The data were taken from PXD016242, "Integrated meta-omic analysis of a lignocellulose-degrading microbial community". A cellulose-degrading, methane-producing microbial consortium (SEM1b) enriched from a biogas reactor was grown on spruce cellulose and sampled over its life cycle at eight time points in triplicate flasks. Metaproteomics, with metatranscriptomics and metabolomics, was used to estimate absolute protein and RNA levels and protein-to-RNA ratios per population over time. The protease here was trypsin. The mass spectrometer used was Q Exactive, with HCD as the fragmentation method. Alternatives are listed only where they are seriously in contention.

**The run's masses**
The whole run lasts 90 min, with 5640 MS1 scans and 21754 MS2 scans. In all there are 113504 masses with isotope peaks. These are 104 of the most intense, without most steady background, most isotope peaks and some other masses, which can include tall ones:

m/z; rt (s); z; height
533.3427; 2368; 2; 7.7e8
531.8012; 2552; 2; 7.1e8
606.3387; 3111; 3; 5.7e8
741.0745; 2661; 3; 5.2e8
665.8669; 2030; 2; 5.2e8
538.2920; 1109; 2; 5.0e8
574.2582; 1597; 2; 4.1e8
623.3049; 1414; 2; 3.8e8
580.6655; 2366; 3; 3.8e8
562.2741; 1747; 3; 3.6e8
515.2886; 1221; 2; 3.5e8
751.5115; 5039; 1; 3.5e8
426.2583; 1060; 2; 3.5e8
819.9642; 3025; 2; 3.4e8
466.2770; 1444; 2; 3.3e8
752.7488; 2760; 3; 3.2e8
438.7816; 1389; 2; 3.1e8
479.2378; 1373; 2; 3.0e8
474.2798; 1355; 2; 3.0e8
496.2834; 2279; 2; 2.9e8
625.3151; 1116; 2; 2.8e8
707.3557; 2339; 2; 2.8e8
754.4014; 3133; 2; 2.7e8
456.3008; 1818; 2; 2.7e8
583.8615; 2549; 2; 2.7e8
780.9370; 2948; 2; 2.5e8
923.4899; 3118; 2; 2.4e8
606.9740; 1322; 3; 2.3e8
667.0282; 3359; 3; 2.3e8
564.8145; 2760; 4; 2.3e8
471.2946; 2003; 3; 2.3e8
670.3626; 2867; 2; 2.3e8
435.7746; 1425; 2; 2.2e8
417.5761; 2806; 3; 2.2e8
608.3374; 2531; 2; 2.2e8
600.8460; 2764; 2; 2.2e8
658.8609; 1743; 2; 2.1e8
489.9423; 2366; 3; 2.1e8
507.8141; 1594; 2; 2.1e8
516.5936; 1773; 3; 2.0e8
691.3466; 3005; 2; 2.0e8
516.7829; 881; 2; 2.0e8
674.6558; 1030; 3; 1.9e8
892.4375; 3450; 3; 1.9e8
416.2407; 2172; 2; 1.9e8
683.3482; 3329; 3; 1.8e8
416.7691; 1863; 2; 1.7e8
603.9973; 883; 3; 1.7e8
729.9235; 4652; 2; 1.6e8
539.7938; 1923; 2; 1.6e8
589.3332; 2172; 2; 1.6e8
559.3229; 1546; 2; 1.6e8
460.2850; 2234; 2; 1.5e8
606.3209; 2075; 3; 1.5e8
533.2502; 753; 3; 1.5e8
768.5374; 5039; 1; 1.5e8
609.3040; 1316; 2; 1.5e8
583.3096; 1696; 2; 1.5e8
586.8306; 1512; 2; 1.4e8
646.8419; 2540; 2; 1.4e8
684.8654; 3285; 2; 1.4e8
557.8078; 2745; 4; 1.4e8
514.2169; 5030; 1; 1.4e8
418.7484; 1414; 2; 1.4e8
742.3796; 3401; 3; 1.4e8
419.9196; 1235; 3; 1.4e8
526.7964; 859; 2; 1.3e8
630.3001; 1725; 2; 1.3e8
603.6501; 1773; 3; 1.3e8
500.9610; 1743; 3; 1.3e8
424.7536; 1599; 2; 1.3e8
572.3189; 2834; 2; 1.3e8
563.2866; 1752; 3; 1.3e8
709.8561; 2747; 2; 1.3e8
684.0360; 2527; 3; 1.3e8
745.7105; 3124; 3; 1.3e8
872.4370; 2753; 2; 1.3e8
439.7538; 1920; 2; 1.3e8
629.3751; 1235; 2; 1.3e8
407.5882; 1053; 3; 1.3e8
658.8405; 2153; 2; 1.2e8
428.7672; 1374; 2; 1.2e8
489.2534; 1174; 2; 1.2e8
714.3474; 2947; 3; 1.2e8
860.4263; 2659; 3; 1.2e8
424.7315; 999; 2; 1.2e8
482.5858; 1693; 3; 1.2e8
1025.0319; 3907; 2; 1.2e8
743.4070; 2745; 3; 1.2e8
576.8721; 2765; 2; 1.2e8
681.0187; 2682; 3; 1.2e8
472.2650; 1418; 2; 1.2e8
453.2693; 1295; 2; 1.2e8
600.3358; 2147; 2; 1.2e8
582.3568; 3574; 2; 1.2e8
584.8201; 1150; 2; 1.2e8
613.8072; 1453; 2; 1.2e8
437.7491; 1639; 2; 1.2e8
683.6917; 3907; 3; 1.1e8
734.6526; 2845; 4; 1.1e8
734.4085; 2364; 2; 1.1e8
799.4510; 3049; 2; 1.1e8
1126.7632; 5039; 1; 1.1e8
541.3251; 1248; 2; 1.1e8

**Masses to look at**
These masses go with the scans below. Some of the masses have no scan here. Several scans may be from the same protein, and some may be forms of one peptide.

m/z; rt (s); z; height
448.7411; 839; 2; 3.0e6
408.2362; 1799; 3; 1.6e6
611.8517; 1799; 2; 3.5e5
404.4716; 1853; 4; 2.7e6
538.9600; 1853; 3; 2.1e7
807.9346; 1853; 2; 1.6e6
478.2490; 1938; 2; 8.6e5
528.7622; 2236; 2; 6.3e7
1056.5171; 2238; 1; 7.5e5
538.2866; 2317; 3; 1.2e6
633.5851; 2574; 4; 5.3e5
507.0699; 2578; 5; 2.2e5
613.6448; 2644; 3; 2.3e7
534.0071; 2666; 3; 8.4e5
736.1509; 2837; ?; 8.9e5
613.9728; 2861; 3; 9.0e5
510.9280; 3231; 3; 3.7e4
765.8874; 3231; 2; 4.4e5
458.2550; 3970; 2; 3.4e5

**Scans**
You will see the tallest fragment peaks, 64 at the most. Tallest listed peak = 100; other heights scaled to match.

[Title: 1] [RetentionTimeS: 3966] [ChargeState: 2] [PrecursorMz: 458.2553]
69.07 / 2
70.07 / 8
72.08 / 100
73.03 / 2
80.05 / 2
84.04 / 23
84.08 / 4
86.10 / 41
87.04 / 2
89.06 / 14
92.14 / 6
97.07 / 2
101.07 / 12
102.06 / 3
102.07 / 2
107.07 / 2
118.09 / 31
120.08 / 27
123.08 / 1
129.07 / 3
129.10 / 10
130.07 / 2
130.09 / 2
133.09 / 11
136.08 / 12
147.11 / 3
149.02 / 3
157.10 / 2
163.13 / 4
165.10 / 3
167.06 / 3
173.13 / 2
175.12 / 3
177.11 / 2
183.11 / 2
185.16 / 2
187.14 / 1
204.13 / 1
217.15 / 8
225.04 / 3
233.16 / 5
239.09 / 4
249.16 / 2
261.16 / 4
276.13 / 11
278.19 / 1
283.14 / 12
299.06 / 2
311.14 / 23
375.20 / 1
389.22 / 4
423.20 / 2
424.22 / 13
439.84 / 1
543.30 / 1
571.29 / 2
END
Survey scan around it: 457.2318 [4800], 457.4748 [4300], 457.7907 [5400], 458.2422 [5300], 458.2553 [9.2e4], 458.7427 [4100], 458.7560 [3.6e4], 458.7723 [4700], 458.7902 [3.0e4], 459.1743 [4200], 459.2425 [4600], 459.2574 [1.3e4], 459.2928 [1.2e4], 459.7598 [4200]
Peak identities: 72.08 [Imm-V], 84.04 [Imm-Q-NH3], 86.10 [Imm-L/I], 101.07 [Imm-Q], 118.09 [y1], 120.08 [Imm-F], 136.08 [Imm-Y], 217.15 [y2], 233.16 [IF-CO internal], 261.16 [IF internal], 276.13 [FQ internal], 283.14 [a2], 311.14 [b2], 375.20 [FQV internal], 389.22 [IFQ internal], 424.22 [b3], 543.30 [a4], 571.29 [b4]
Best candidate: FYIFQVV
Confidence in the match: strong, 90%
From: SAM-dependent methyltransferase (Cthe_1519, A3DFL8, Acetivibrio thermocellus)

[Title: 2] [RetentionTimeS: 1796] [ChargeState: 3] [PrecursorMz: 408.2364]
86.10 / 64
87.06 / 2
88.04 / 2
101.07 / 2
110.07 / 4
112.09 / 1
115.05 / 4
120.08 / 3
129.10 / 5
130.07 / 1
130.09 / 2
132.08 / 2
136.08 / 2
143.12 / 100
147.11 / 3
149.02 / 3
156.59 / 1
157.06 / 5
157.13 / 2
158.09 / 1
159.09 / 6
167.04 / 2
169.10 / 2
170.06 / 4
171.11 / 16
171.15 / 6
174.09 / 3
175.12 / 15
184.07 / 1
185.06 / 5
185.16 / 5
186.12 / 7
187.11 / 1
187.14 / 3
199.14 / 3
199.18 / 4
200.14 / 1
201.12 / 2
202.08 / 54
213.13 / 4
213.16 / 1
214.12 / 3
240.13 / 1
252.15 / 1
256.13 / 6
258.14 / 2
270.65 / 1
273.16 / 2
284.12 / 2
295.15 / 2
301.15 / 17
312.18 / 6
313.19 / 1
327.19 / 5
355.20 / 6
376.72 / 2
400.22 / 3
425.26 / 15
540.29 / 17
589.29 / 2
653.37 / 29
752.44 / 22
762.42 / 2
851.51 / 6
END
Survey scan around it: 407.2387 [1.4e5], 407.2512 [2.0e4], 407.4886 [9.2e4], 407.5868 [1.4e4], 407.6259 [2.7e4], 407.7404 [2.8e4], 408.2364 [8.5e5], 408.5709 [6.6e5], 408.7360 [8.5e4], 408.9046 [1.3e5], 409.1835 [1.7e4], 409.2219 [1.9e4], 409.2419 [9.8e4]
Peak identities: 86.10 [Imm-L/I], 87.06 [a1], 88.04 [Imm-D], 110.07 [Imm-H], 112.09 [Imm-R-NH3], 115.05 [b1], 156.59 [y2^2], 158.09 [y1-NH3], 171.15 [VV-CO internal], 175.12 [y1], 185.16 [VL-CO internal], 186.12 [a2], 199.14 [VV internal], 201.12 [TV internal], 213.13 [y3^2], 213.16 [VL internal], 214.12 [b2], 240.13 [VGT-H2O internal], 258.14 [VGT internal], 270.65 [y4^2], 295.15 [y2-NH3], 312.18 [y2], 327.19 [y5^2], 376.72 [y6^2], 425.26 [y3], 540.29 [y4], 653.37 [y5], 752.44 [y6], 851.51 [y7]
Best candidate: (cam)-GVGTVVLDIHR
Confidence in the match: strong, 85%
From: Uroporphyrinogen decarboxylase (URO-D) domain-containing protein (TEPIRE1_0336, U4QIK4, Tepidanaerobacter acetatoxydans)

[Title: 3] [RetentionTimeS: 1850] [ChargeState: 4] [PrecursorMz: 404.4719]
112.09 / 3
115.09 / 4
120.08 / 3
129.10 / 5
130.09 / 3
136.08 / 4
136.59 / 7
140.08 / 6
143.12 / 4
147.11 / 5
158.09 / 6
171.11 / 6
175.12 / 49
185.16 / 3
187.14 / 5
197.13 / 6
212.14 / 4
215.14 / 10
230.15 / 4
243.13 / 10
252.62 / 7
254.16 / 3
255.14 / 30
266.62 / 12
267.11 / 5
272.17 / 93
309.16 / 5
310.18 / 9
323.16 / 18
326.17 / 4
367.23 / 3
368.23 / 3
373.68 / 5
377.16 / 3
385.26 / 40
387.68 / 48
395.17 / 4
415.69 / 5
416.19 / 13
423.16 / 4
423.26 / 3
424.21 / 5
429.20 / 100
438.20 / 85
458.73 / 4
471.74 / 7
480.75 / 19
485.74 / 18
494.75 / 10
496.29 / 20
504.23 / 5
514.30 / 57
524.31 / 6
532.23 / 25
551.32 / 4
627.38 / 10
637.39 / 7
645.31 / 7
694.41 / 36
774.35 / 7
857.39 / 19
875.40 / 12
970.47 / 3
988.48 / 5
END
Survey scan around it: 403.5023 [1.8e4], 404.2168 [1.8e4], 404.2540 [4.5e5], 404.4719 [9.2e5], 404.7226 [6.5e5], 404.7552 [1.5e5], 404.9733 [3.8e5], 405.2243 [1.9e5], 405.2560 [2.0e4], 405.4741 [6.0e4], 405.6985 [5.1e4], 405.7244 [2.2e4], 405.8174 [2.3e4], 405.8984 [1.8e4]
Peak identities: 112.09 [Imm-R-NH3], 136.59 [y2^2], 158.09 [y1-NH3], 175.12 [y1], 187.14 [TI-CO internal], 197.13 [TI-H2O internal], 215.14 [TI internal], 243.13 [LE internal], 254.16 [y2-H2O], 255.14 [y2-NH3], 266.62 [b4^2], 267.11 [b2], 272.17 [y2], 323.16 [b5^2], 368.23 [y3-NH3], 377.16 [b3-H2O], 385.26 [y3], 387.68 [b6^2], 395.17 [b3], 429.20 [b7-H2O^2], 438.20 [b7^2], 485.74 [b8-H2O^2], 494.75 [b8^2], 496.29 [y4-H2O], 504.23 [a4], 514.30 [y4], 532.23 [b4], 627.38 [y5], 645.31 [b5], 774.35 [b6], 857.39 [b7-H2O], 875.40 [b7], 970.47 [b8-H2O], 988.48 [b8]
Best candidate: HEQHLETILELPR
Confidence in the match: very strong, 99%
From: Uroporphyrinogen decarboxylase (URO-D) domain-containing protein (TEPIRE1_0336, U4QIK4, Tepidanaerobacter acetatoxydans)

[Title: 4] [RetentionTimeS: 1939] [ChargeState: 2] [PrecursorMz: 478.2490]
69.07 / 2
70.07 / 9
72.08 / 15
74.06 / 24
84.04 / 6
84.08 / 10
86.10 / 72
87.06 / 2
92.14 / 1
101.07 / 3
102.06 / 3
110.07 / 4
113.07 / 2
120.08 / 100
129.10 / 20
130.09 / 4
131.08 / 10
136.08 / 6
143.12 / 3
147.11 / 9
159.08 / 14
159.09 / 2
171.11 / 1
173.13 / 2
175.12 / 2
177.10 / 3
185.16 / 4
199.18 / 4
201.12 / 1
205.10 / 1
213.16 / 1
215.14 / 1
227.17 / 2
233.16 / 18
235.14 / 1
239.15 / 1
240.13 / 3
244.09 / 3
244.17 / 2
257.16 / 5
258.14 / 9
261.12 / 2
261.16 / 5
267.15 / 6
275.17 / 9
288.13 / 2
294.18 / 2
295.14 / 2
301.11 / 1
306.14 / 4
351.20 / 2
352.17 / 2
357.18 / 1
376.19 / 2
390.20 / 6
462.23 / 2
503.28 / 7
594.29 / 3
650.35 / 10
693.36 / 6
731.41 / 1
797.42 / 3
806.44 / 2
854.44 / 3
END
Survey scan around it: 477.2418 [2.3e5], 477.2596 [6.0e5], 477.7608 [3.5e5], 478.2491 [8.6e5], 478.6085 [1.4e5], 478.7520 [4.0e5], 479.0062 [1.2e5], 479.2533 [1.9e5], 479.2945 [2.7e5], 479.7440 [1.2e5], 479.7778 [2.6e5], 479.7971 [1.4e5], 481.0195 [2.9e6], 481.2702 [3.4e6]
Peak identities: 74.06 [a1], 84.04 [Imm-Q-NH3], 84.08 [Imm-K-NH3], 86.10 [Imm-L/I], 101.07 [Imm-Q], 120.08 [Imm-F], 129.10 [y1-H2O], 130.09 [y1-NH3], 131.08 [a2], 147.11 [y1], 159.08 [b2], 177.10 [GF-CO internal], 205.10 [GF internal], 233.16 [FL-CO internal], 244.09 [DQ internal], 257.16 [y2-H2O], 258.14 [y2-NH3], 261.16 [FL internal], 267.15 [FF-CO internal], 275.17 [y2], 288.13 [b3-H2O], 295.14 [FF internal], 306.14 [b3], 352.17 [GFF internal], 357.18 [LDQ internal], 376.19 [FLD internal], 390.20 [y3], 503.28 [y4], 650.35 [y5], 797.42 [y6], 854.44 [y7]
Best candidate: TGFFLDQK
Confidence in the match: very strong, 99%
From: SAM-dependent methyltransferase (Cthe_1519, A3DFL8, Acetivibrio thermocellus)

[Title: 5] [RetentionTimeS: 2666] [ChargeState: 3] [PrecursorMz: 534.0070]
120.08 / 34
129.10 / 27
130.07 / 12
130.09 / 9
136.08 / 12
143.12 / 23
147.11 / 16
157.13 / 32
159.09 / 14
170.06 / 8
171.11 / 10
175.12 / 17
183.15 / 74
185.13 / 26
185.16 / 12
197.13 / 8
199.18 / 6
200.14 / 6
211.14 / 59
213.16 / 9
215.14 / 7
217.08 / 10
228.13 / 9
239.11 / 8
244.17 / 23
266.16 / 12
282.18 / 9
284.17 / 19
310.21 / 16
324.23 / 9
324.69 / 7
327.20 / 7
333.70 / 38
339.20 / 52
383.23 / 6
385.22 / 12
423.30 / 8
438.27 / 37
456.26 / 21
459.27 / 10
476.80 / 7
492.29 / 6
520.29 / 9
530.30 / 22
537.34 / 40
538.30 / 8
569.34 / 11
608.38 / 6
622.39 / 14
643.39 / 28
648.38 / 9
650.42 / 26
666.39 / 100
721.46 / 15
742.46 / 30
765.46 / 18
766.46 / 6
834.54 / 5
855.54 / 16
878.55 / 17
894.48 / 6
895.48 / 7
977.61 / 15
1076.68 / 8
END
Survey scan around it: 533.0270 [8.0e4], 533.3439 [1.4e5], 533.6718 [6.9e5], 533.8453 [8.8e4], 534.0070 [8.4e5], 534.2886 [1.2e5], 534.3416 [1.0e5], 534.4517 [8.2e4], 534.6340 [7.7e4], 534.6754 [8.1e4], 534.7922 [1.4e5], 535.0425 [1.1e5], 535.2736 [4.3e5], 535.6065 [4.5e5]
Peak identities: no ion series assigned
Best candidate: unassigned

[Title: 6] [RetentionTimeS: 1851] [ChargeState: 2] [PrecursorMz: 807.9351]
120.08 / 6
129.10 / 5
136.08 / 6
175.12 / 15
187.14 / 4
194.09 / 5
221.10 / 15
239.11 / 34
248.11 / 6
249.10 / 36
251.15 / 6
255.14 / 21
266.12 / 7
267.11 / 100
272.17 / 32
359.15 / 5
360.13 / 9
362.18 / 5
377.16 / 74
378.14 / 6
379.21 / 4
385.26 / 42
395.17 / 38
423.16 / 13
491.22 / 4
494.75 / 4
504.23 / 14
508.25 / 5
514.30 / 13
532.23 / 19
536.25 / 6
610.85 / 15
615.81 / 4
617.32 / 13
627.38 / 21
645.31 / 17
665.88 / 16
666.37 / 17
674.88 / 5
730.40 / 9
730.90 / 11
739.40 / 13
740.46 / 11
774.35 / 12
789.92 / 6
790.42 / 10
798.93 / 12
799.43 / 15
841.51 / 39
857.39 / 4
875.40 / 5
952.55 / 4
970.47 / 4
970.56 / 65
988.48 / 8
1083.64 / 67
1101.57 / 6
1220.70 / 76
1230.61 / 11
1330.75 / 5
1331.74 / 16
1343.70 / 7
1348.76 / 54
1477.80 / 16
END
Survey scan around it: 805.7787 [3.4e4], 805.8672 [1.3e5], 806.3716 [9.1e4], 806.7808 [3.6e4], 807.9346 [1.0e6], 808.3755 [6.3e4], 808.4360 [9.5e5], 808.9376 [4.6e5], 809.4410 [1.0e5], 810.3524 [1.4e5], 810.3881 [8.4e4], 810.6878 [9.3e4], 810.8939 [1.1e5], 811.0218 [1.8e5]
Same neutral mass as scan 3, at another charge and at about the same time. The peaks in common include scan 3's b7, b8, b8^2, y1, y2, y3, y4 and y5.
Peak identities: 175.12 [y1], 239.11 [a2], 249.10 [b2-H2O], 251.15 [HL internal], 255.14 [y2-NH3], 266.12 [QH internal], 267.11 [b2], 272.17 [y2], 377.16 [b3-H2O], 378.14 [b3-NH3], 379.21 [QHL internal], 385.26 [y3], 395.17 [b3], 494.75 [b8^2], 504.23 [a4], 508.25 [EQHL internal], 514.30 [y4], 532.23 [b4], 610.85 [y10^2], 615.81 [b10^2], 617.32 [a5], 627.38 [y5], 645.31 [b5], 665.88 [y11-H2O^2], 666.37 [y11-NH3^2], 674.88 [y11^2], 730.40 [y12-H2O^2], 730.90 [y12-H2O^2+i], 739.40 [y12^2], 740.46 [y6], 774.35 [b6], 798.93 [prec-H2O^2], 799.43 [prec-NH3^2], 841.51 [y7], 857.39 [b7-H2O], 875.40 [b7], 952.55 [y8-H2O], 970.47 [b8-H2O], 970.56 [y8], 988.48 [b8], 1083.64 [y9], 1101.57 [b9], 1220.70 [y10], 1230.61 [b10], 1330.75 [y11-H2O], 1331.74 [y11-NH3], 1343.70 [b11], 1348.76 [y11], 1477.80 [y12]
Best candidate: HEQHLETILELPR
Confidence in the match: very strong, 99%
From: Uroporphyrinogen decarboxylase (URO-D) domain-containing protein (TEPIRE1_0336, U4QIK4, Tepidanaerobacter acetatoxydans)

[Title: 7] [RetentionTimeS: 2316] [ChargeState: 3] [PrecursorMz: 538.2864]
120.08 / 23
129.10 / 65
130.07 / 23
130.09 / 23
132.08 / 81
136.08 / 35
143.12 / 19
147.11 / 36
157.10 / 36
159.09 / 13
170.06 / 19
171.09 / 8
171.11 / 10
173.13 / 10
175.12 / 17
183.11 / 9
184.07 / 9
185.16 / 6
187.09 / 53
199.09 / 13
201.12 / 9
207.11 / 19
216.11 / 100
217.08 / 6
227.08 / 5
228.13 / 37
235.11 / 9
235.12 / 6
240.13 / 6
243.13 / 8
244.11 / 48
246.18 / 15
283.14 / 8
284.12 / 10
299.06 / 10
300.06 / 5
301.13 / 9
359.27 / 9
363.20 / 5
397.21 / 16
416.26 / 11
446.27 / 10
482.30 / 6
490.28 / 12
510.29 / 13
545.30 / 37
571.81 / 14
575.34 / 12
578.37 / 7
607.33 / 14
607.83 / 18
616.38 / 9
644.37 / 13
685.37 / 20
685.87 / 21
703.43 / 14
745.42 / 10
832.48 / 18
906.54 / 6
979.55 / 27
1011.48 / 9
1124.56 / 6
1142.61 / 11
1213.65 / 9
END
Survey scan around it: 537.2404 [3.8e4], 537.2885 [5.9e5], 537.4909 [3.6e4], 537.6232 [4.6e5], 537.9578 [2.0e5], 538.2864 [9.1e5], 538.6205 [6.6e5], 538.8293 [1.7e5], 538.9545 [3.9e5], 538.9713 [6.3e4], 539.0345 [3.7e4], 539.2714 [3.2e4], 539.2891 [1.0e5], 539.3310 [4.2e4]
Peak identities: 120.08 [Imm-F], 129.10 [y1-H2O], 130.09 [y1-NH3], 136.08 [Imm-Y], 147.11 [y1], 159.09 [Imm-W], 216.11 [a2], 228.13 [GVA internal], 244.11 [b2], 301.13 [b3], 359.27 [y3], 490.28 [y8^2], 571.81 [y9^2], 575.34 [y5], 607.33 [y10^2], 607.83 [y10^2+i], 685.37 [y12^2], 685.87 [y12^2+i], 703.43 [y6], 832.48 [y7], 979.55 [y8], 1142.61 [y9], 1213.65 [y10]
Best candidate: GWGVAYFEKTDVIK
Confidence in the match: very strong, 98%
From: Uroporphyrinogen decarboxylase (URO-D) domain-containing protein (TEPIRE1_0336, U4QIK4, Tepidanaerobacter acetatoxydans)

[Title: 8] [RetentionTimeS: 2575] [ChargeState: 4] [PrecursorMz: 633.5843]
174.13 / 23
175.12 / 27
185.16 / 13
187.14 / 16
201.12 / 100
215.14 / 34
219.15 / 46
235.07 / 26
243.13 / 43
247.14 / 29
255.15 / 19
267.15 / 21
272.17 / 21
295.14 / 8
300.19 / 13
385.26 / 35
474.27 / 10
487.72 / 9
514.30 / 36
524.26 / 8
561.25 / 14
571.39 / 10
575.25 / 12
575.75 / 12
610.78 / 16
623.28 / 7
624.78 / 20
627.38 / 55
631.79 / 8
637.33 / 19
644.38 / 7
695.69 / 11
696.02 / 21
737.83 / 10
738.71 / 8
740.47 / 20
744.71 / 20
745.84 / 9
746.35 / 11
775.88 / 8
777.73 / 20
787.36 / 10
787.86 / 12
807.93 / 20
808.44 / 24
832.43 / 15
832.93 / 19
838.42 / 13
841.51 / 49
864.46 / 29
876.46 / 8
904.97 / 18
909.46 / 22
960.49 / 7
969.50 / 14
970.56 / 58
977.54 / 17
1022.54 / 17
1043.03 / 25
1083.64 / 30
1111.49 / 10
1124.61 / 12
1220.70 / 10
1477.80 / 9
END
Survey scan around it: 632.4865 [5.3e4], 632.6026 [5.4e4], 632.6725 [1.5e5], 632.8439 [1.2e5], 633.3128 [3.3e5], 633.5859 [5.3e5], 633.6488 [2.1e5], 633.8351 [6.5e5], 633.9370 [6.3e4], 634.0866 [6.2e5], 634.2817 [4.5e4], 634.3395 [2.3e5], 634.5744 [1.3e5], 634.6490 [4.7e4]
Compared with scan 3, this peptide measures about 916.45 Da heavier. Recurring here: scan 3's y1, y2, y3, y4 and y5.
Peak identities: 175.12 [y1], 187.14 [TI-CO internal], 201.12 [b2], 215.14 [TI internal], 219.15 [VF-CO internal], 243.13 [LE internal], 247.14 [VF internal], 255.15 [y2-NH3], 267.15 [FF-CO internal], 272.17 [y2], 295.14 [FF internal], 300.19 [b3], 385.26 [y3], 514.30 [y4], 627.38 [y5], 695.69 [y17^3], 696.02 [y17^3+i], 740.47 [y6], 744.71 [y18^3], 777.73 [y19^3], 807.93 [y13^2], 808.44 [y13^2+i], 841.51 [y7], 876.46 [y14^2], 904.97 [y15^2], 960.49 [y16-H2O^2], 969.50 [y16^2], 970.56 [y8], 1043.03 [y17^2], 1083.64 [y9], 1220.70 [y10], 1477.80 [y12]
Best candidate: SIVFFEGHHEQHLETILELPR
Confidence in the match: very strong, 99%
From: Uroporphyrinogen decarboxylase (URO-D) domain-containing protein (TEPIRE1_0336, U4QIK4, Tepidanaerobacter acetatoxydans)

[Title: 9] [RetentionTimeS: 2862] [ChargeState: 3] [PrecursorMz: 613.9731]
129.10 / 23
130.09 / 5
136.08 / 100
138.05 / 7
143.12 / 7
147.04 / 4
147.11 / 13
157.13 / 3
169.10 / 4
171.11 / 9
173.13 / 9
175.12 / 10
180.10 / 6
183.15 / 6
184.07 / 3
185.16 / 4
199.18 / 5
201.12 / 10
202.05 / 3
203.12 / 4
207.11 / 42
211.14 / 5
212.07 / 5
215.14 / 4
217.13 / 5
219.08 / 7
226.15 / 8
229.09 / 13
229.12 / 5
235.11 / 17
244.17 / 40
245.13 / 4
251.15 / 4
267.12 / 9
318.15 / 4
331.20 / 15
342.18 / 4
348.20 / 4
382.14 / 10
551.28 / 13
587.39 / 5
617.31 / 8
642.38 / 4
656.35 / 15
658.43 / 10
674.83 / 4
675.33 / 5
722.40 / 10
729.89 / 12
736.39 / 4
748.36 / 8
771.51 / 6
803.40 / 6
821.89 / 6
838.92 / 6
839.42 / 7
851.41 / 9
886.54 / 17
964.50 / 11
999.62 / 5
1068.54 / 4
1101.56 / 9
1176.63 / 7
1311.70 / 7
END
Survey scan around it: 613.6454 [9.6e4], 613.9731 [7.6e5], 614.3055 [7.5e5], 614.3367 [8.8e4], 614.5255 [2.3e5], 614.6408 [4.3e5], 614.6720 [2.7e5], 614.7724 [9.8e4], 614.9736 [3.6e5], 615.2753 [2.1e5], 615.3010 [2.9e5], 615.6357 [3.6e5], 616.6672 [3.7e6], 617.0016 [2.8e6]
Peak identities: 129.10 [y1-H2O], 130.09 [y1-NH3], 136.08 [Imm-Y], 147.11 [y1], 173.13 [LS-CO internal], 183.15 [PL-CO internal], 201.12 [LS internal], 207.11 [a2], 211.14 [PL internal], 217.13 [FP-CO internal], 219.08 [AM(ox) internal], 226.15 [y2-H2O], 229.12 [LN(deam) internal], 235.11 [b2], 244.17 [y2], 245.13 [FP internal], 251.15 [LH internal], 318.15 [b3-CH4SO], 331.20 [y3], 348.20 [PLH internal], 382.14 [b3], 551.28 [y9^2], 656.35 [y11^2], 729.89 [y12^2], 736.39 [y6], 803.40 [y13^2], 838.92 [y14^2], 839.42 [y14^2+i], 851.41 [y7], 964.50 [y8], 1101.56 [y9], 1311.70 [y11]
Best candidate: YAM(ox)FPLHLN(deam)EYLSPK
Confidence in the match: very strong, 99%
From: Uroporphyrinogen decarboxylase (URO-D) domain-containing protein (TEPIRE1_0336, U4QIK4, Tepidanaerobacter acetatoxydans)

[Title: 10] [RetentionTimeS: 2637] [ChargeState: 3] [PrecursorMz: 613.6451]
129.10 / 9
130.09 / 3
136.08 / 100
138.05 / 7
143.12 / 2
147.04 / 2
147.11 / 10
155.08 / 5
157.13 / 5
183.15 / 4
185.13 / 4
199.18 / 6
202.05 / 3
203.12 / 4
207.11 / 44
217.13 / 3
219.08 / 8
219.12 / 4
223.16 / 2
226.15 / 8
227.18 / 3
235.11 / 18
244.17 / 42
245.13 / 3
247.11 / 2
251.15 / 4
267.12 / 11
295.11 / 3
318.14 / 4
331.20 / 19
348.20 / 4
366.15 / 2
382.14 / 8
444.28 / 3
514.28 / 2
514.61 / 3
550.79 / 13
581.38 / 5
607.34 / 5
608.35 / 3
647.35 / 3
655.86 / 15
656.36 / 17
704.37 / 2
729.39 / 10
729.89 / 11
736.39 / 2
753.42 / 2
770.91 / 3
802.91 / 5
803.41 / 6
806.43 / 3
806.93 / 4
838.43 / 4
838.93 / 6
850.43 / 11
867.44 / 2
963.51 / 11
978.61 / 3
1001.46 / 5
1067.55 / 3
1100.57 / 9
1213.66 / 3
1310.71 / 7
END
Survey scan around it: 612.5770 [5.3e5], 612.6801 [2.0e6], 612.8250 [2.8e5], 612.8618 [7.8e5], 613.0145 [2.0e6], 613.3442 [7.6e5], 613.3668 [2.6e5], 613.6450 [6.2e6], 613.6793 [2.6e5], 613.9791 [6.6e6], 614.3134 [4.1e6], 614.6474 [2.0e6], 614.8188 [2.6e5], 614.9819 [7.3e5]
Compared with scan 9, this peptide measures about 0.98 Da lighter. Shared peaks include that scan's b2, b3, y1, y2, y3 and y6. Shifted by that mass, divided by the ion's charge: that scan's y7 to 850.43, y8 to 963.51, y9 to 1100.57, y9^2 to 550.79, y11 to 1310.71.
Peak identities: 129.10 [y1-H2O], 130.09 [y1-NH3], 136.08 [Imm-Y], 147.11 [y1], 207.11 [a2], 217.13 [FP-CO internal], 219.08 [AM(ox) internal], 223.16 [LH-CO internal], 226.15 [y2-H2O], 235.11 [b2], 244.17 [y2], 245.13 [FP internal], 251.15 [LH internal], 267.12 [M(ox)F-CO internal], 295.11 [M(ox)F internal], 318.14 [b3-CH4SO], 331.20 [y3], 348.20 [PLH internal], 366.15 [AM(ox)F internal], 382.14 [b3], 444.28 [y4], 550.79 [y9^2], 607.34 [y5], 655.86 [y11^2], 656.36 [y11^2+i], 704.37 [PLHLNE internal], 729.39 [y12^2], 729.89 [y12^2+i], 736.39 [y6], 770.91 [y13-CH4SO^2], 802.91 [y13^2], 803.41 [y13^2+i], 806.43 [y14-CH4SO^2], 806.93 [y14-CH4SO^2+i], 838.43 [y14^2], 838.93 [y14^2+i], 850.43 [y7], 963.51 [y8], 1100.57 [y9], 1213.66 [y10], 1310.71 [y11]
Best candidate: YAM(ox)FPLHLNEYLSPK
Confidence in the match: very strong, 99%
From: Uroporphyrinogen decarboxylase (URO-D) domain-containing protein (TEPIRE1_0336, U4QIK4, Tepidanaerobacter acetatoxydans)

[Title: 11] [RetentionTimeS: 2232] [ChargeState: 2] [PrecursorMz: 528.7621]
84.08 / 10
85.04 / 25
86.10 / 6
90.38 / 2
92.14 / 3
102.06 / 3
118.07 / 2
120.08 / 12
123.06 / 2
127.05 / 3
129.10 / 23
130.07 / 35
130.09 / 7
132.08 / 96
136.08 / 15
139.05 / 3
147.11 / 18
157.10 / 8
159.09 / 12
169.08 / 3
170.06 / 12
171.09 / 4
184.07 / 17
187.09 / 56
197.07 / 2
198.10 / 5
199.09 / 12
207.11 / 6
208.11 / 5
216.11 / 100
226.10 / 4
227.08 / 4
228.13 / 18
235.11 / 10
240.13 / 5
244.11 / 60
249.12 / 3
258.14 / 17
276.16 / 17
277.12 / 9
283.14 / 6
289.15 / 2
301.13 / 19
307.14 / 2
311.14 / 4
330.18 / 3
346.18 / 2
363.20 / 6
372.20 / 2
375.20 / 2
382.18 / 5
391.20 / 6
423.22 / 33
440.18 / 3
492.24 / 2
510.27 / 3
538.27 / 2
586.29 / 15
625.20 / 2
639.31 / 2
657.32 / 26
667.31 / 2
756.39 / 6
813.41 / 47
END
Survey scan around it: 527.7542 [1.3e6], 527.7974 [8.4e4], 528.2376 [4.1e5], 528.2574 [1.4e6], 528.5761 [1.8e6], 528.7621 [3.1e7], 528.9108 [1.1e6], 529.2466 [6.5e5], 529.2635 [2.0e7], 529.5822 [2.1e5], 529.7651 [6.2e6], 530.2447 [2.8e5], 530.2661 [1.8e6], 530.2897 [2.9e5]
Relative to scan 7, this peptide measures about 556.33 Da lighter. The peaks in common include that scan's b2, b3 and y1. Moved by the same mass: scan 7's y7 to 276.16 (y2 here), y8 to 423.22 (y3 here), y9 to 586.29 (y4 here), y10 to 657.32 (y5 here).
Peak identities: 84.08 [Imm-K-NH3], 102.06 [Imm-E], 120.08 [Imm-F], 129.10 [y1-H2O], 130.09 [y1-NH3], 136.08 [Imm-Y], 147.11 [y1], 157.10 [GV internal], 159.09 [Imm-W], 207.11 [AY-CO internal], 216.11 [a2], 226.10 [b2-H2O], 228.13 [GVA internal], 235.11 [AY internal], 244.11 [b2], 249.12 [FE-CO internal], 258.14 [y2-H2O], 276.16 [y2], 277.12 [FE internal], 283.14 [YF-CO internal], 301.13 [b3], 311.14 [YF internal], 382.18 [AYF internal], 391.20 [GVAY internal], 423.22 [y3], 440.18 [YFE internal], 586.29 [y4], 639.31 [y5-H2O], 657.32 [y5], 756.39 [y6], 813.41 [y7]
Best candidate: GWGVAYFEK
Confidence in the match: very strong, 99%
From: Uroporphyrinogen decarboxylase (URO-D) domain-containing protein (TEPIRE1_0336, U4QIK4, Tepidanaerobacter acetatoxydans)

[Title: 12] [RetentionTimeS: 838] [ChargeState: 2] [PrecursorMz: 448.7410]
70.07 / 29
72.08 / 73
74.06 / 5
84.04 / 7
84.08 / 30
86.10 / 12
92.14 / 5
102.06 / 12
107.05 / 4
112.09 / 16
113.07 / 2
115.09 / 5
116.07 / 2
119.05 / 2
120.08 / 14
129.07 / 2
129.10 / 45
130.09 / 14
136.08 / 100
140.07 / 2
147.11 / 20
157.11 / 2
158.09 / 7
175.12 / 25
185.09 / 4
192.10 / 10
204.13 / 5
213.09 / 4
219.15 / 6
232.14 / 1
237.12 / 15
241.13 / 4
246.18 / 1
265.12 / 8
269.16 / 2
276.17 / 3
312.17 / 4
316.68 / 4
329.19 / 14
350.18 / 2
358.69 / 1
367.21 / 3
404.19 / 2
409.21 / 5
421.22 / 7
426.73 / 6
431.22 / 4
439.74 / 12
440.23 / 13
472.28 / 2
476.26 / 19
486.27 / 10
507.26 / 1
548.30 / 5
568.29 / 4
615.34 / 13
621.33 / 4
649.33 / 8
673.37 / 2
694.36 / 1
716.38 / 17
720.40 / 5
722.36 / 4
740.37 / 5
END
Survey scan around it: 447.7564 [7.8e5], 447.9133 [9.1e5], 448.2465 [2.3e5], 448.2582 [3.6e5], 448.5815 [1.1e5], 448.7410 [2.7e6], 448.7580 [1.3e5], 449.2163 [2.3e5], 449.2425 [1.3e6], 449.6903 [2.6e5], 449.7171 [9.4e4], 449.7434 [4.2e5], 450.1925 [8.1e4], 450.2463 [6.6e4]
Peak identities: 70.07 [Imm-P], 74.06 [Imm-T], 112.09 [Imm-R-NH3], 120.08 [Imm-F], 136.08 [Imm-Y], 157.11 [y1-H2O], 158.09 [y1-NH3], 175.12 [y1], 232.14 [y2], 237.12 [a2], 265.12 [b2], 312.17 [y3-NH3], 316.68 [y5^2], 329.19 [y3], 358.69 [y6-NH3^2], 367.21 [y6^2], 404.19 [b3-NH3], 421.22 [b3], 439.74 [prec-H2O^2], 440.23 [prec-NH3^2], 476.26 [y4], 568.29 [b4], 615.34 [y5-NH3], 694.36 [a6], 716.38 [y6-NH3], 722.36 [b6]
Best candidate: YTRFPGR
Confidence in the match: very strong, 99%
From: Uroporphyrinogen decarboxylase (URO-D) domain-containing protein (TEPIRE1_0336, U4QIK4, Tepidanaerobacter acetatoxydans)

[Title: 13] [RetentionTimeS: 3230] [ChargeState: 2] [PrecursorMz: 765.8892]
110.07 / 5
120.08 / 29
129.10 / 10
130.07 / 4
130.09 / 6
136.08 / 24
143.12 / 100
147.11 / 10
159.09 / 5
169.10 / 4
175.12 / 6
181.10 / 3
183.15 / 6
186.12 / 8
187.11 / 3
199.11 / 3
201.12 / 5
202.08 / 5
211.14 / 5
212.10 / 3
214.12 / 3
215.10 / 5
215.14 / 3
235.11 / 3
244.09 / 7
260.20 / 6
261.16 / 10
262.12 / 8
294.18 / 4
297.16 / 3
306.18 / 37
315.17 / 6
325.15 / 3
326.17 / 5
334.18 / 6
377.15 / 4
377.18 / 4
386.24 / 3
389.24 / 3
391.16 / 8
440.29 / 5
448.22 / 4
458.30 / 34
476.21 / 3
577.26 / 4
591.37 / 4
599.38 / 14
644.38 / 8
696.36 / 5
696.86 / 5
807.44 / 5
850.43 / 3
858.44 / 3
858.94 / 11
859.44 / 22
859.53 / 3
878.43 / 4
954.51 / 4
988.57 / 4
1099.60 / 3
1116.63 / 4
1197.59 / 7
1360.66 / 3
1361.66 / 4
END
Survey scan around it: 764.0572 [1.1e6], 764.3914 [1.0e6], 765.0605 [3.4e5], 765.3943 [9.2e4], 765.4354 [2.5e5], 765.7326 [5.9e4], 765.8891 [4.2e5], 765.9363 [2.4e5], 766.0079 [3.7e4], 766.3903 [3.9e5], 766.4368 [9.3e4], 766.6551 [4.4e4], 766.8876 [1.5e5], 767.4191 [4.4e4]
Peak identities: 120.08 [Imm-F], 129.10 [y1-H2O], 130.09 [y1-NH3], 136.08 [Imm-Y], 143.12 [a1], 147.11 [y1], 159.09 [Imm-W], 181.10 [PT-H2O internal], 199.11 [PT internal], 215.14 [TL internal], 244.09 [NE internal], 260.20 [y2], 306.18 [a2], 334.18 [b2], 391.16 [NEF internal], 440.29 [y4-H2O], 448.22 [b3], 458.30 [y4], 577.26 [b4], 644.38 [y5], 807.44 [y6], 954.51 [y7], 1197.59 [y9], 1360.66 [y10], 1361.66 [y10+i]
Best candidate: (cam)-LYNEFYWPTLK
Confidence in the match: strong, 90%
From: Uroporphyrinogen decarboxylase (URO-D) domain-containing protein (TEPIRE1_0336, U4QIK4, Tepidanaerobacter acetatoxydans)

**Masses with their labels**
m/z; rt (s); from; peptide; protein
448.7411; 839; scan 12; YTRFPGR; Uroporphyrinogen decarboxylase (URO-D) domain-containing protein (U4QIK4)
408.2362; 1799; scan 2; (cam)-GVGTVVLDIHR; Uroporphyrinogen decarboxylase (URO-D) domain-containing protein (U4QIK4)
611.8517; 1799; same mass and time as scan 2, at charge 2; (cam)-GVGTVVLDIHR; Uroporphyrinogen decarboxylase (URO-D) domain-containing protein (U4QIK4)
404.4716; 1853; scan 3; HEQHLETILELPR; Uroporphyrinogen decarboxylase (URO-D) domain-containing protein (U4QIK4)
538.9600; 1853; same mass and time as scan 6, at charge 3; HEQHLETILELPR; Uroporphyrinogen decarboxylase (URO-D) domain-containing protein (U4QIK4)
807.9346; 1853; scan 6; HEQHLETILELPR; Uroporphyrinogen decarboxylase (URO-D) domain-containing protein (U4QIK4)
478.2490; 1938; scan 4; TGFFLDQK; SAM-dependent methyltransferase (A3DFL8)
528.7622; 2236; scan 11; GWGVAYFEK; Uroporphyrinogen decarboxylase (URO-D) domain-containing protein (U4QIK4)
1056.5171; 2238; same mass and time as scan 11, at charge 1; GWGVAYFEK; Uroporphyrinogen decarboxylase (URO-D) domain-containing protein (U4QIK4)
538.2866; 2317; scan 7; GWGVAYFEKTDVIK; Uroporphyrinogen decarboxylase (URO-D) domain-containing protein (U4QIK4)
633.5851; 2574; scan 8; SIVFFEGHHEQHLETILELPR; Uroporphyrinogen decarboxylase (URO-D) domain-containing protein (U4QIK4)
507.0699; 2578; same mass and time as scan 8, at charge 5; SIVFFEGHHEQHLETILELPR; Uroporphyrinogen decarboxylase (URO-D) domain-containing protein (U4QIK4)
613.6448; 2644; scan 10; YAM(ox)FPLHLNEYLSPK; Uroporphyrinogen decarboxylase (URO-D) domain-containing protein (U4QIK4)
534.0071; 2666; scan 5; unknown; -
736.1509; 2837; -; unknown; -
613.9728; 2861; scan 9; YAM(ox)FPLHLN(deam)EYLSPK; Uroporphyrinogen decarboxylase (URO-D) domain-containing protein (U4QIK4)
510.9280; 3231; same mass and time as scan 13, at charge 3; (cam)-LYNEFYWPTLK; Uroporphyrinogen decarboxylase (URO-D) domain-containing protein (U4QIK4)
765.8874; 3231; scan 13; (cam)-LYNEFYWPTLK; Uroporphyrinogen decarboxylase (URO-D) domain-containing protein (U4QIK4)
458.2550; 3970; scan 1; FYIFQVV; SAM-dependent methyltransferase (A3DFL8)

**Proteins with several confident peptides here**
- Scans 1 and 4: 2 peptides of SAM-dependent methyltransferase (Cthe_1519, A3DFL8, Acetivibrio thermocellus). These scans cover residues 215-222 and 403-409 of its 409 residues.
- Scans 2, 3, 6, 7, 8, 9, 10, 11, 12 and 13: 8 peptides of Uroporphyrinogen decarboxylase (URO-D) domain-containing protein (TEPIRE1_0336, U4QIK4, Tepidanaerobacter acetatoxydans). These scans cover residues 117-123, 224-234, 264-289 and 302-336 of its 410 residues.